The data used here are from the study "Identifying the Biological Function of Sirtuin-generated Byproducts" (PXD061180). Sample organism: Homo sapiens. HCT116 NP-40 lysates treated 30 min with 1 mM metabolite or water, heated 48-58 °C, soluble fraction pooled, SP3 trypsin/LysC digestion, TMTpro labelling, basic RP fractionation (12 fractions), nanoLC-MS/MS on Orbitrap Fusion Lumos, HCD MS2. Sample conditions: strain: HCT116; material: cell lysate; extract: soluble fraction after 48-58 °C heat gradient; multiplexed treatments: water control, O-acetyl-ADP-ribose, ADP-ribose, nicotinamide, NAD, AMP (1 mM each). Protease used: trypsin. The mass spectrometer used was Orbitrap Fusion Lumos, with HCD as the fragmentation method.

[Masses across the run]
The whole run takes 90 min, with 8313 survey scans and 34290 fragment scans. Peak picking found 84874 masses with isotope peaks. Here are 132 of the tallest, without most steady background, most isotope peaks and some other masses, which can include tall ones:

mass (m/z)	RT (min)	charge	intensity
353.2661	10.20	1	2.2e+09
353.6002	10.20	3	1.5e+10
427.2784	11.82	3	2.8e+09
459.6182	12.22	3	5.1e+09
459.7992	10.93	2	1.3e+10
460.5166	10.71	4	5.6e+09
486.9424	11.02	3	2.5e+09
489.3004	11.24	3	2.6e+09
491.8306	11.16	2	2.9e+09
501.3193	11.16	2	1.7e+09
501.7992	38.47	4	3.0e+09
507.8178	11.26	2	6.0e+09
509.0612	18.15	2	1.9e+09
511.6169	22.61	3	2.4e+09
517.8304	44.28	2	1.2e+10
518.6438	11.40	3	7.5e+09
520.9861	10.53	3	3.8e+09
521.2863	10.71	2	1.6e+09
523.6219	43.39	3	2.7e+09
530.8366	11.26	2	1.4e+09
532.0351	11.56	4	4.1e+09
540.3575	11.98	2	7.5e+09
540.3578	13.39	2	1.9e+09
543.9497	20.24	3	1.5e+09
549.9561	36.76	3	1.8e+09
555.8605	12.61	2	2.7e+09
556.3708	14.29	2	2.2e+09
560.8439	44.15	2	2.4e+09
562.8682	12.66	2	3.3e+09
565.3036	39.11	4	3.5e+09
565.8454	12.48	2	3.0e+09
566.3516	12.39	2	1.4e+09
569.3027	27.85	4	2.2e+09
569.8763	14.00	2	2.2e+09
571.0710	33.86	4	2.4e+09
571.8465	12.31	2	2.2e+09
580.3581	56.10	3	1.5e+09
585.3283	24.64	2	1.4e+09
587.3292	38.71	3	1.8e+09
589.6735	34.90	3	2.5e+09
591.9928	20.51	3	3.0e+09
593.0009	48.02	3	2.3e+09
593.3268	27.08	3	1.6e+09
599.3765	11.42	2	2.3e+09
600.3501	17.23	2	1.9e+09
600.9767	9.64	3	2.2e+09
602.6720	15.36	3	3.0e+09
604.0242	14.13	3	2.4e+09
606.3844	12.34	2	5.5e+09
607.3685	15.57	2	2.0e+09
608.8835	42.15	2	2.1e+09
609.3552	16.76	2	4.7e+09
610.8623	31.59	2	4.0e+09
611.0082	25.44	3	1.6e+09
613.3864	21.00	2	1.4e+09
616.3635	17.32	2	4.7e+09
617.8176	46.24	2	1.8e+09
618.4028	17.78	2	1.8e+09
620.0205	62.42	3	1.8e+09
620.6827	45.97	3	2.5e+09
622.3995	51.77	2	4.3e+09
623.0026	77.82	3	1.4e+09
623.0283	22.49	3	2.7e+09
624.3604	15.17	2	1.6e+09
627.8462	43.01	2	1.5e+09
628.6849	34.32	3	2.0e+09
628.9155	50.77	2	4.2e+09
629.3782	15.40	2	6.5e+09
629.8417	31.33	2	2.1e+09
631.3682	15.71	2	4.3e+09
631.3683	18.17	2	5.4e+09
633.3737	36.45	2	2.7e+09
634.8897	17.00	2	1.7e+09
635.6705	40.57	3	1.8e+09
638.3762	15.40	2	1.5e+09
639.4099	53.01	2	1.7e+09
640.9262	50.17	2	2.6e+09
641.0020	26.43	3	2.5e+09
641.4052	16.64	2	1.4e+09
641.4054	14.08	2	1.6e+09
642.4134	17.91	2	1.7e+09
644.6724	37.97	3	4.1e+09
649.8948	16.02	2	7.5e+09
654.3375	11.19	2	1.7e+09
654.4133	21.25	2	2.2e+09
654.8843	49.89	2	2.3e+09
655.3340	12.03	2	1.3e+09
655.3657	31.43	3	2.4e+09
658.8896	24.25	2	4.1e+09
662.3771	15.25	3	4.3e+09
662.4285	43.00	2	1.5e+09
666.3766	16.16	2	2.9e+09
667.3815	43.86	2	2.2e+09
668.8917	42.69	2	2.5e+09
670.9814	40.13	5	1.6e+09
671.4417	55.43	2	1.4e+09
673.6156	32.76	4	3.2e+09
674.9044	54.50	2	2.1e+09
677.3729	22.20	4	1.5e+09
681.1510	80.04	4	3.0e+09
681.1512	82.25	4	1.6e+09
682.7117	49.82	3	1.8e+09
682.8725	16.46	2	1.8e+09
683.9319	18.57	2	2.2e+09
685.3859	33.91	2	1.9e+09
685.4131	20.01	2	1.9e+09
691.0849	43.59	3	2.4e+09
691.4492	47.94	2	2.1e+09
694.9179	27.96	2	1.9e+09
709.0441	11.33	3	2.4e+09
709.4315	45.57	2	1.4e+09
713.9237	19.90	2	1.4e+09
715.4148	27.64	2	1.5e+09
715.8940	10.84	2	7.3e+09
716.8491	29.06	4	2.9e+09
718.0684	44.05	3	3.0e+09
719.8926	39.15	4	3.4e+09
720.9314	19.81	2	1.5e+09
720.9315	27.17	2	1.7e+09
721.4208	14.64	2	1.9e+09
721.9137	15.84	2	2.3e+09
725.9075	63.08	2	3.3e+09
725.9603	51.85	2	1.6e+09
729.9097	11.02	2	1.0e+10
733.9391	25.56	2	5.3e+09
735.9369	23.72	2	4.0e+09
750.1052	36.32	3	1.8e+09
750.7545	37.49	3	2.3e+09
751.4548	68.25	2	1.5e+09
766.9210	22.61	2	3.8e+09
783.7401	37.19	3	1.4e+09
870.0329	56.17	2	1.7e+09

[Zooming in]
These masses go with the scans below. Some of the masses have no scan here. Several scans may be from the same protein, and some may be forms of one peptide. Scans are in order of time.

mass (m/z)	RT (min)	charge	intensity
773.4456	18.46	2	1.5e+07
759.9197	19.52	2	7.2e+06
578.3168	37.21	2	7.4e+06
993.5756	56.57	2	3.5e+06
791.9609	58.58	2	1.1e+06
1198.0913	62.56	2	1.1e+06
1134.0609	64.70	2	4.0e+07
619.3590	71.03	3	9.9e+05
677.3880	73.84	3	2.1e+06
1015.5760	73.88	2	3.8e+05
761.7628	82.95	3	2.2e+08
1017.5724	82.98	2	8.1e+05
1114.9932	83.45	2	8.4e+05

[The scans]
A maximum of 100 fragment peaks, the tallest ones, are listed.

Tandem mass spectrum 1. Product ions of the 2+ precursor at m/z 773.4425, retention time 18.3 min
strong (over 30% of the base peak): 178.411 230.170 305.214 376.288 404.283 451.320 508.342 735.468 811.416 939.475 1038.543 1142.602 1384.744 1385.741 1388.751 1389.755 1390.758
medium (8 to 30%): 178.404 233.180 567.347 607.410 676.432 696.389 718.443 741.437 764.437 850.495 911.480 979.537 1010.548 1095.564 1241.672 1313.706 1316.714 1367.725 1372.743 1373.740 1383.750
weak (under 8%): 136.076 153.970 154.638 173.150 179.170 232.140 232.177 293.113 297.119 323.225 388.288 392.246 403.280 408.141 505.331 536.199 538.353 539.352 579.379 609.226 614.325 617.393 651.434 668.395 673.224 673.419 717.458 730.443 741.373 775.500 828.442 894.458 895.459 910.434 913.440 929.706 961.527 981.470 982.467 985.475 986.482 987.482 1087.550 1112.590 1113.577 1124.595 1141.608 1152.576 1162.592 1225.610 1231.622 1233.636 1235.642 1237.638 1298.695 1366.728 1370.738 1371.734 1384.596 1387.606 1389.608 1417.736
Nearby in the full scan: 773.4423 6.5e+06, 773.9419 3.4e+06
Shortlist: {"(+304.21)-VYEDQVGK(+304.21)": 0.99}
From: ER membrane protein complex subunit 1 (EMC1, Q8N766)
Annotation: 451.320 [y(1)]; 508.342 [y(2)]; 607.410 [y(3)]; 735.468 [y(4)]; 850.495 [y(5)]; 979.537 [y(6)]; 1142.602 [y(7)]; 404.283 [b(1)]; 567.347 [b(2)]; 696.389 [b(3)]; 811.416 [b(4)]; 939.475 [b(5)]; 1038.543 [b(6)]; 1095.564 [b(7)]; 717.458 [y(4)-H2O]; 718.443 [y(4)-NH3]; 961.527 [y(6)-H2O]; 1124.595 [y(7)-H2O]; 376.288 [a(1)]; 539.352 [a(2)]; 668.395 [a(3)]; 911.480 [a(5)]; 1010.548 [a(6)]; 764.437 [prec-H2O++]; 293.113 [int YE]; 408.141 [int YED]; 536.199 [int YEDQ]; 136.076 [Imm-Y]; 305.214 [whole tag]

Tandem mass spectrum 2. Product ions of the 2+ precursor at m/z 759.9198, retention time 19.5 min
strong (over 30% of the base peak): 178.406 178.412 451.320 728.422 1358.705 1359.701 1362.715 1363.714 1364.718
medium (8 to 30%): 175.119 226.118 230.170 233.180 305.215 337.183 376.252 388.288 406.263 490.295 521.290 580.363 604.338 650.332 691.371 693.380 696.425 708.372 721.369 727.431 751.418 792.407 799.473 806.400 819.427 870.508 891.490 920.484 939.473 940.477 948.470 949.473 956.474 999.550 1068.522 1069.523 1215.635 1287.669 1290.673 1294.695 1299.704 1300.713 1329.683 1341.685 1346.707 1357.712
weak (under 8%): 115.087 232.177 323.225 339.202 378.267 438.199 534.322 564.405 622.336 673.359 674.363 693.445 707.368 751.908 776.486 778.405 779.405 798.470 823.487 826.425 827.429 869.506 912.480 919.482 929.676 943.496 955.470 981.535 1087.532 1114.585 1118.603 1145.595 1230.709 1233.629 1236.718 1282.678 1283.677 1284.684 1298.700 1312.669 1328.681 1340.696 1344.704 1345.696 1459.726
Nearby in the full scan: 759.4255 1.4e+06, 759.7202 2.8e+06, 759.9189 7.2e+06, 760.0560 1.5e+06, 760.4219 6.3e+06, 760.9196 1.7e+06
Shortlist: {"(+304.21)-TDEAAFQ(+0.98)K(+304.21)": 0.99}
From: Protein S100-A4 (S100A4, P26447)
Annotation: 451.320 [y(1)]; 580.363 [y(2)]; 727.431 [y(3)]; 798.470 [y(4)]; 869.506 [y(5)]; 406.263 [b(1)]; 521.290 [b(2)]; 650.332 [b(3)]; 721.369 [b(4)]; 792.407 [b(5)]; 939.473 [b(6)]; 1068.522 [b(7)]; 378.267 [a(1)]; 622.336 [a(3)]; 693.380 [a(4)]; 305.215 [whole tag]

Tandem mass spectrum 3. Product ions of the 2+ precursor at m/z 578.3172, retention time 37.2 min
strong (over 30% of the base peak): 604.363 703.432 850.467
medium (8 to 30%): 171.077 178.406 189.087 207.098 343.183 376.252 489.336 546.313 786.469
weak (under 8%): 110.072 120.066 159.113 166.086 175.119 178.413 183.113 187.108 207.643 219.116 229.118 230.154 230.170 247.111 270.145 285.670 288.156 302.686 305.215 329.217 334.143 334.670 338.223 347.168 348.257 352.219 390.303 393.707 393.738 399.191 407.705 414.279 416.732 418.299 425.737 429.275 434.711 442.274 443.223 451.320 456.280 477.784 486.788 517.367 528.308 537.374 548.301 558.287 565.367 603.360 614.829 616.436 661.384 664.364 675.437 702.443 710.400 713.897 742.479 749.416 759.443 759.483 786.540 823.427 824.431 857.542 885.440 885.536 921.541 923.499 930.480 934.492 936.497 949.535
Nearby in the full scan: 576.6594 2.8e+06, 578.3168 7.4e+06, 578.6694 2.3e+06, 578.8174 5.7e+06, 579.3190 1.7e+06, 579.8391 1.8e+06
Shortlist: {"(+304.21)-ALDVM(+15.99)VST": 0.99}
From: Protein S100-A4 (S100A4, P26447)
Annotation: 120.066 [y(1)]; 207.098 [y(2)]; 376.252 [b(1)]; 489.336 [b(2)]; 604.363 [b(3)]; 703.432 [b(4)]; 850.467 [b(5)]; 949.535 [b(6)]; 189.087 [y(2)-H2O]; 288.156 [y(3)-H2O]; 786.469 [b(5)-CH4SO]; 885.536 [b(6)-CH4SO]; 348.257 [a(1)]; 675.437 [a(4)]; 921.541 [a(6)]; 159.113 [int VS-CO]; 187.108 [int VS]; 219.116 [int VM(+15.99)-CO]; 229.118 [int LD]; 247.111 [int VM(+15.99)]; 334.143 [int M(+15.99)VS]; 305.215 [whole tag]

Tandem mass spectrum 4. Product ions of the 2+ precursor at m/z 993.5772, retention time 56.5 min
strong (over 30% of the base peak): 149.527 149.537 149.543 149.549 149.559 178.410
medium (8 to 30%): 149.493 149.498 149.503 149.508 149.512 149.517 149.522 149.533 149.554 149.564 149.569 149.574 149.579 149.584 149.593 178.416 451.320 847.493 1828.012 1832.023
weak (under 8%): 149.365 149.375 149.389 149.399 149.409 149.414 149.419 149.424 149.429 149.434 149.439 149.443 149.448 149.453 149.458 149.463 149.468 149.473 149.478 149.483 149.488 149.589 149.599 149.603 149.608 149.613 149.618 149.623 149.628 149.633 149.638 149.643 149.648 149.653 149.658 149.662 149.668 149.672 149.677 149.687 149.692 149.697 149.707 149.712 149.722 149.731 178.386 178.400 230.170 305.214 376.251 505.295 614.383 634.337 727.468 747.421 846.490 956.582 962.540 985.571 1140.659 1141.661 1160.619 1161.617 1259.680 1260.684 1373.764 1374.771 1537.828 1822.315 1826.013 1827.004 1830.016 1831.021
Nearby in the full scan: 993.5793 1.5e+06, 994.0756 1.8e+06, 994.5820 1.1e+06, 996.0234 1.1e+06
Shortlist: {"(+304.21)-AEELVGQEVLYK(+304.21)": 0.90}
From: Phospholipase A and acyltransferase 3 (PLAAT3, P53816)
Annotation: 451.320 [y(1)]; 614.383 [y(2)]; 727.468 [y(3)]; 1140.659 [y(7)]; 376.251 [b(1)]; 505.295 [b(2)]; 634.337 [b(3)]; 747.421 [b(4)]; 846.490 [b(5)]; 1160.619 [b(8)]; 1259.680 [b(9)]; 305.214 [whole tag]; 1141.661 [y(7) isotope]

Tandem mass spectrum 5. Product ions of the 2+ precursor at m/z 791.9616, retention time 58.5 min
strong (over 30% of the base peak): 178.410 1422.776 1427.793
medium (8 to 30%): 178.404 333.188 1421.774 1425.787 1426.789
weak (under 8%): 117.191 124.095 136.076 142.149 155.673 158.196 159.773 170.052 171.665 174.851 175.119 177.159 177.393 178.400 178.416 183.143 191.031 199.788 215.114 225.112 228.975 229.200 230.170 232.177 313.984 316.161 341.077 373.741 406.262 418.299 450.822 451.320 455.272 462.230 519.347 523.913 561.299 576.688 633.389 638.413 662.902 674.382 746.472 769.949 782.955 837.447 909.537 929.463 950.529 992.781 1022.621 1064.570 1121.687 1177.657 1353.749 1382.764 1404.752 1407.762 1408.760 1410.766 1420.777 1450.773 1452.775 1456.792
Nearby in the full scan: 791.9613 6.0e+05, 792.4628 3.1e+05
Shortlist: {"(+304.21)-TINLYLVETGR": 0.99}
From: ER membrane protein complex subunit 1 (EMC1, Q8N766)
Annotation: 175.119 [y(1)]; 333.188 [y(3)]; 462.230 [y(4)]; 561.299 [y(5)]; 674.382 [y(6)]; 837.447 [y(7)]; 950.529 [y(8)]; 1064.570 [y(9)]; 1177.657 [y(10)]; 406.262 [b(1)]; 519.347 [b(2)]; 633.389 [b(3)]; 746.472 [b(4)]; 909.537 [b(5)]; 1022.621 [b(6)]; 1121.687 [b(7)]; 215.114 [y(2)-NH3]; 316.161 [y(3)-NH3]; 782.955 [prec-H2O++]; 136.076 [Imm-Y]

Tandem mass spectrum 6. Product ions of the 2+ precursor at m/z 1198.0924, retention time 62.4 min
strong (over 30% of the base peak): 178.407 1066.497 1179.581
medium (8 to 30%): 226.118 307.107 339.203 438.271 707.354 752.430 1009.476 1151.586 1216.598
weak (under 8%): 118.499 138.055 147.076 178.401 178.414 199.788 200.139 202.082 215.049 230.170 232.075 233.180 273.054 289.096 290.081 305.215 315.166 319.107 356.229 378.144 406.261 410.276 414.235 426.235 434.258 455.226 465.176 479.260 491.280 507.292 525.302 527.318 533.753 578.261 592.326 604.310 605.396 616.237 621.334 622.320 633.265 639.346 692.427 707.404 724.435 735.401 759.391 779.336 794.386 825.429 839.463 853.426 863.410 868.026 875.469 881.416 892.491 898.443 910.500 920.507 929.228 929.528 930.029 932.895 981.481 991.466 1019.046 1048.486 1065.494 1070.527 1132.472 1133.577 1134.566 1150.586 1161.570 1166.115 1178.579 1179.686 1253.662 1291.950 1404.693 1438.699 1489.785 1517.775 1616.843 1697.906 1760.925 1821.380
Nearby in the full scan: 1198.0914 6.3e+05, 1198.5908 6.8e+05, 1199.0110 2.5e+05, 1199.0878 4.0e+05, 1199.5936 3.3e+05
Shortlist: {"(+304.21)-EGTDSSQGIPQLVSNISAC(+57.02)Q": 0.99}
From: T-complex protein 1 subunit eta (CCT7, Q99832)
Annotation: 147.076 [y(1)]; 307.107 [y(2)]; 378.144 [y(3)]; 465.176 [y(4)]; 578.261 [y(5)]; 779.336 [y(7)]; 1216.598 [y(11)]; 434.258 [b(1)]; 491.280 [b(2)]; 592.326 [b(3)]; 707.354 [b(4)]; 794.386 [b(5)]; 881.416 [b(6)]; 1009.476 [b(7)]; 1066.497 [b(8)]; 1179.581 [b(9)]; 1404.693 [b(11)]; 1517.775 [b(12)]; 1616.843 [b(13)]; 289.096 [y(2)-H2O]; 290.081 [y(2)-NH3]; 863.410 [b(6)-H2O]; 991.466 [b(7)-H2O]; 1048.486 [b(8)-H2O]; 1161.570 [b(9)-H2O]; 406.261 [a(1)]; 853.426 [a(6)]; 981.481 [a(7)]; 1151.586 [a(9)]; 1489.785 [a(12)]; 202.082 [int SN]; 226.118 [int PQ]; 232.075 [int AC(+57.02)]; 315.166 [int SNI]; 319.107 [int SAC(+57.02)]; 339.203 [int IPQ]; 414.235 [int LVSN]; 438.271 [int PQLV]; 525.302 [int PQLVS]; 639.346 [int PQLVSN]; 305.215 [whole tag]

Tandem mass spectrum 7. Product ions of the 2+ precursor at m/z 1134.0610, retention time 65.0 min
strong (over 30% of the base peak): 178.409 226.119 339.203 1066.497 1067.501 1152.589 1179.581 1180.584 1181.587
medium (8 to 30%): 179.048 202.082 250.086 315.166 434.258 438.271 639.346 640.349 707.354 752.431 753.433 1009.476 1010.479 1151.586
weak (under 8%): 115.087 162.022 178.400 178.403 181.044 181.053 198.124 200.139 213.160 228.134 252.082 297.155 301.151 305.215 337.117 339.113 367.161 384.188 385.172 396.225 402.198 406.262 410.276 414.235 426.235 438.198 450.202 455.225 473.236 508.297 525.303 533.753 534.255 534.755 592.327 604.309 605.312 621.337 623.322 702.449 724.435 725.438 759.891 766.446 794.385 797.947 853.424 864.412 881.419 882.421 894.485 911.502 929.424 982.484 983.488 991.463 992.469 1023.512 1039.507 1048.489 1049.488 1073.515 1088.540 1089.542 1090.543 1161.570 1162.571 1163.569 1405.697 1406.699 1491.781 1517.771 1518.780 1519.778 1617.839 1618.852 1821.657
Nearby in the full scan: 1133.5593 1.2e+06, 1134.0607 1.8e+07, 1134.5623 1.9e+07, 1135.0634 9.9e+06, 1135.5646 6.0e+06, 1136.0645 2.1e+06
Relative to scan 6, the neutral mass is about 128.06 Da lighter. The peaks in common include scan 6's b(3), b(4), b(5), b(6), b(7), b(8), b(9) and b(12). Moved by the same mass: scan 6's y(2) to 179.048 (y(1) here), y(3) to 250.086 (y(2) here), y(4) to 337.117 (y(3) here), y(5) to 450.202 (y(4) here), y(11) to 1088.540 (y(10) here).
Shortlist: {"(+304.21)-EGTDSSQGIPQLVSNISAC(+57.02)": 0.99}
From: T-complex protein 1 subunit eta (CCT7, Q99832)
Annotation: 179.048 [y(1)]; 250.086 [y(2)]; 337.117 [y(3)]; 450.202 [y(4)]; 1088.540 [y(10)]; 434.258 [b(1)]; 592.327 [b(3)]; 707.354 [b(4)]; 794.385 [b(5)]; 881.419 [b(6)]; 1009.476 [b(7)]; 1066.497 [b(8)]; 1179.581 [b(9)]; 1517.771 [b(12)]; 991.463 [b(7)-H2O]; 1048.489 [b(8)-H2O]; 1161.570 [b(9)-H2O]; 406.262 [a(1)]; 853.424 [a(6)]; 1151.586 [a(9)]; 297.155 [int SNI-H2O]; 301.151 [int VSN]; 315.166 [int SNI]; 339.203 [int IPQ]; 396.225 [int QGIP]; 402.198 [int SNIS]; 414.235 [int LVSN]; 438.271 [int PQLV]; 525.303 [int PQLVS]; 639.346 [int PQLVSN]; 305.215 [whole tag]; 1010.479 [b(7) isotope]; 1162.571 [b(9)-H2O isotope]; 1163.569 [b(9)-H2O 2nd isotope]; 1518.780 [b(12) isotope]

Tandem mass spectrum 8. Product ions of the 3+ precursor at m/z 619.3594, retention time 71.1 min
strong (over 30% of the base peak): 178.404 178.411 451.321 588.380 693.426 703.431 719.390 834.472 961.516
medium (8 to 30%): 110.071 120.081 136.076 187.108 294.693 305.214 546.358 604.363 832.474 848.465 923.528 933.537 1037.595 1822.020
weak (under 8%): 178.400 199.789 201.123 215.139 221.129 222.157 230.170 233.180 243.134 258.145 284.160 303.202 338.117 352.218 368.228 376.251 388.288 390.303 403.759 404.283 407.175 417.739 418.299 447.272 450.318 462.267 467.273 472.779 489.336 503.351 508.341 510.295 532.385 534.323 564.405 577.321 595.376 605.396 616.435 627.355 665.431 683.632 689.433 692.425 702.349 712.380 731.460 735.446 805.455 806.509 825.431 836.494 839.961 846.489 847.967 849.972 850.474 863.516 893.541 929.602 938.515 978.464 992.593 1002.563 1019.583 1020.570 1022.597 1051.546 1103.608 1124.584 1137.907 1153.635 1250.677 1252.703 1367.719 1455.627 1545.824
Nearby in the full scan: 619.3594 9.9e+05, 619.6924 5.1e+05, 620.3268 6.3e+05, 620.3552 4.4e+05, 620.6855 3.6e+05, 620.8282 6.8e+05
Relative to scan 3, the neutral mass is about 700.44 Da heavier. The peaks in common include scan 3's b(1), b(2), b(3) and b(4).
Shortlist: {"(+304.21)-ALDVMVSTFHK(+304.21)": 0.99}
From: Protein S100-A4 (S100A4, P26447)
Annotation: 451.321 [y(1)]; 588.380 [y(2)]; 294.693 [y(2)++]; 735.446 [y(3)]; 368.228 [y(3)++]; 836.494 [y(4)]; 923.528 [y(5)]; 462.267 [y(5)++]; 1022.597 [y(6)]; 1153.635 [y(7)]; 577.321 [y(7)++]; 1252.703 [y(8)]; 1367.719 [y(9)]; 376.251 [b(1)]; 489.336 [b(2)]; 604.363 [b(3)]; 703.431 [b(4)]; 834.472 [b(5)]; 933.537 [b(6)]; 1020.570 [b(7)]; 1002.563 [b(7)-H2O]; 1103.608 [b(8)-H2O]; 1250.677 [b(9)-H2O]; 110.071 [Imm-H]; 120.081 [Imm-F]; 305.214 [whole tag]

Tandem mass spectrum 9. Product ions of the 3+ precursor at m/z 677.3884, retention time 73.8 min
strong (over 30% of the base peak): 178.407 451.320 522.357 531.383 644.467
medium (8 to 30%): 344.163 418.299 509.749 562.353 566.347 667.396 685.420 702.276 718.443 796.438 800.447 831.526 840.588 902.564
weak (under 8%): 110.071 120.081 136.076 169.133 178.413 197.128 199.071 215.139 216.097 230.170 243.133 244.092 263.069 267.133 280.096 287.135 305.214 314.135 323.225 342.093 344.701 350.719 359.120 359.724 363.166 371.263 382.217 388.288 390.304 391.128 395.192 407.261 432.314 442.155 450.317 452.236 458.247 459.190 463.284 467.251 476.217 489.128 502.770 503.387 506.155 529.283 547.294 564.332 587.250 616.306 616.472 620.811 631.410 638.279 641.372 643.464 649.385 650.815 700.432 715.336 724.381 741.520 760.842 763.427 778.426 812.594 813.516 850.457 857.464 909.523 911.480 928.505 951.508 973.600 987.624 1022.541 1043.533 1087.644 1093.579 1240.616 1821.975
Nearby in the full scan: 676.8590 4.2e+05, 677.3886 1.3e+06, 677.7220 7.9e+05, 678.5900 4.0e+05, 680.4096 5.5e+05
Shortlist: {"(+304.21)-LLLPVM(+15.99)DQDYAK(+304.21)": 0.99}
From: ER membrane protein complex subunit 1 (EMC1, Q8N766)
Annotation: 451.320 [y(1)]; 522.357 [y(2)]; 685.420 [y(3)]; 800.447 [y(4)]; 928.505 [y(5)]; 1043.533 [y(6)]; 418.299 [b(1)]; 531.383 [b(2)]; 644.467 [b(3)]; 741.520 [b(4)]; 840.588 [b(5)]; 987.624 [b(6)]; 911.480 [y(5)-NH3]; 390.304 [a(1)]; 503.387 [a(2)]; 616.472 [a(3)]; 812.594 [a(5)]; 169.133 [int PV-CO]; 197.128 [int PV]; 216.097 [int DQ-CO]; 244.092 [int DQ]; 263.069 [int M(+15.99)D]; 344.163 [int PVM(+15.99)]; 359.120 [int DQD]; 391.128 [int M(+15.99)DQ]; 459.190 [int PVM(+15.99)D]; 506.155 [int M(+15.99)DQD]; 587.250 [int PVM(+15.99)DQ]; 702.276 [int PVM(+15.99)DQD]; 136.076 [Imm-Y]; 305.214 [whole tag]

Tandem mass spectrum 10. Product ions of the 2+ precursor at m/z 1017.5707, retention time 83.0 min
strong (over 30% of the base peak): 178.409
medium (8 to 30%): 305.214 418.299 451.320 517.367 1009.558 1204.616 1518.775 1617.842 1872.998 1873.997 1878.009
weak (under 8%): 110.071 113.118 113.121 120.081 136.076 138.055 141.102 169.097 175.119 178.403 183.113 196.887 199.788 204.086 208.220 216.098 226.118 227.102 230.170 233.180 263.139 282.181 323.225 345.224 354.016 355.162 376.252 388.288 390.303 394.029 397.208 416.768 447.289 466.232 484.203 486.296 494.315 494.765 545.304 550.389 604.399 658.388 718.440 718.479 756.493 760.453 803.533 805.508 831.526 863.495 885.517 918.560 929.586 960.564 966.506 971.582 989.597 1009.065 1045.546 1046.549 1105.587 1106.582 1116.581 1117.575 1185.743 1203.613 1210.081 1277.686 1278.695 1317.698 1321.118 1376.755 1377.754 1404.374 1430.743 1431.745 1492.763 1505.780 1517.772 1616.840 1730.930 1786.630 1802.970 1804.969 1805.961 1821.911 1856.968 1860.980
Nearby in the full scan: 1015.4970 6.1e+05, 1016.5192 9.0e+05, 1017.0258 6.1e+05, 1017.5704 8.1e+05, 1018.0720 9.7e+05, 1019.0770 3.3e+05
Shortlist: {"(+304.21)-LVSNISAC(+57.02)QVIAEAVR": 0.99}
From: T-complex protein 1 subunit eta (CCT7, Q99832)
Annotation: 175.119 [y(1)]; 345.224 [y(3)]; 545.304 [y(5)]; 658.388 [y(6)]; 885.517 [y(8)]; 1045.546 [y(9)]; 1116.581 [y(10)]; 1203.613 [y(11)]; 1430.743 [y(13)]; 1517.772 [y(14)]; 1616.840 [y(15)]; 418.299 [b(1)]; 517.367 [b(2)]; 604.399 [b(3)]; 718.440 [b(4)]; 831.526 [b(5)]; 918.560 [b(6)]; 989.597 [b(7)]; 1277.686 [b(9)]; 1376.755 [b(10)]; 971.582 [b(7)-H2O]; 390.303 [a(1)]; 803.533 [a(5)]; 1009.065 [prec-NH3++]; 305.214 [whole tag]; 1009.558 [prec-NH3++ isotope]; 1046.549 [y(9) isotope]; 1117.575 [y(10) isotope]

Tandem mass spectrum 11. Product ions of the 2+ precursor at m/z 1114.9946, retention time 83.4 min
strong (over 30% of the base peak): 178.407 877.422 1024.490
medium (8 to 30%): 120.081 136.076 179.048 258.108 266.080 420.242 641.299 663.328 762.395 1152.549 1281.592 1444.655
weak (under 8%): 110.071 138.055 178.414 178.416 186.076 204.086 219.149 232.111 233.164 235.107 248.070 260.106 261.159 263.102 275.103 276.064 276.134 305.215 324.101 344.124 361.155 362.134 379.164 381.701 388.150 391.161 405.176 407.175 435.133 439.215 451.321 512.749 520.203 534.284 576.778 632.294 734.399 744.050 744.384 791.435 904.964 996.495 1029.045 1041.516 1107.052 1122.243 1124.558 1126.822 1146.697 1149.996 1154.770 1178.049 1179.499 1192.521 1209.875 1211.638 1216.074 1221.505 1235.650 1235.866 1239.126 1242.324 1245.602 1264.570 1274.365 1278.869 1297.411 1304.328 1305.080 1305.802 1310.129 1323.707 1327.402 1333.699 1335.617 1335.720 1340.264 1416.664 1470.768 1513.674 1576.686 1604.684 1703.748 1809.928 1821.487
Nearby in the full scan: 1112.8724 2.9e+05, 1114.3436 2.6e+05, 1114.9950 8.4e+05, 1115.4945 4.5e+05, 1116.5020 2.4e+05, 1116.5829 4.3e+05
Shortlist: {"(+304.21)-DNEVDFQEYC(+57.02)VFLSC(+57.02)": 0.99}
From: Protein S100-A4 (S100A4, P26447)
Annotation: 179.048 [y(1)]; 266.080 [y(2)]; 379.164 [y(3)]; 420.242 [b(1)]; 534.284 [b(2)]; 663.328 [b(3)]; 762.395 [b(4)]; 877.422 [b(5)]; 1024.490 [b(6)]; 1152.549 [b(7)]; 1281.592 [b(8)]; 1444.655 [b(9)]; 1604.684 [b(10)]; 1703.748 [b(11)]; 248.070 [y(2)-H2O]; 361.155 [y(3)-H2O]; 744.384 [b(4)-H2O]; 1264.570 [b(8)-NH3]; 734.399 [a(4)]; 996.495 [a(6)]; 1124.558 [a(7)]; 1416.664 [a(9)]; 1576.686 [a(10)]; 232.111 [int C(+57.02)V-CO]; 233.164 [int FL-CO]; 235.107 [int DF-CO]; 258.108 [int QE]; 260.106 [int C(+57.02)V]; 261.159 [int FL]; 263.102 [int DF]; 276.134 [int FQ]; 324.101 [int YC(+57.02)]; 391.161 [int DFQ]; 405.176 [int FQE]; 407.175 [int C(+57.02)VF]; 520.203 [int DFQE]; 120.081 [Imm-F]; 136.076 [Imm-Y]; 305.215 [whole tag]

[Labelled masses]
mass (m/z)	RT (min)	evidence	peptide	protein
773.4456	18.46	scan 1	(+304.21)-VYEDQVGK(+304.21)	EMC1
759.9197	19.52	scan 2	(+304.21)-TDEAAFQ(+0.98)K(+304.21)	S100A4
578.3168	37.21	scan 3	(+304.21)-ALDVM(+15.99)VST	S100A4
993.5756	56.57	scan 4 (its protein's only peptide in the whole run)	(+304.21)-AEELVGQEVLYK(+304.21)	PLAAT3 (rests on one peptide)
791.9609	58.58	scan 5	(+304.21)-TINLYLVETGR	EMC1
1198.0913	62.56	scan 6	(+304.21)-EGTDSSQGIPQLVSNISAC(+57.02)Q	CCT7
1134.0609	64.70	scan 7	(+304.21)-EGTDSSQGIPQLVSNISAC(+57.02)	CCT7
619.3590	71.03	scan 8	(+304.21)-ALDVMVSTFHK(+304.21)	S100A4
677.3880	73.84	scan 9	(+304.21)-LLLPVM(+15.99)DQDYAK(+304.21)	EMC1
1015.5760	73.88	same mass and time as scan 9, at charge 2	(+304.21)-LLLPVM(+15.99)DQDYAK(+304.21)	EMC1
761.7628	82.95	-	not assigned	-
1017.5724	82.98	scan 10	(+304.21)-LVSNISAC(+57.02)QVIAEAVR	CCT7
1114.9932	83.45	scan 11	(+304.21)-DNEVDFQEYC(+57.02)VFLSC(+57.02)	S100A4

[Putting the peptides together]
- Scans 1, 5 and 9: 3 peptides of ER membrane protein complex subunit 1 (EMC1, Q8N766). These scans cover residues 22-29, 374-384 and 627-638 of its 993 residues.
- Scans 2, 3, 8 and 11: 4 peptides of Protein S100-A4 (S100A4, P26447). These scans cover residues 8-18, 50-57 and 67-81 of its 101 residues.
- Scans 6, 7 and 10: 3 peptides of T-complex protein 1 subunit eta (CCT7, Q99832). These scans cover residues 11-37 of its 543 residues.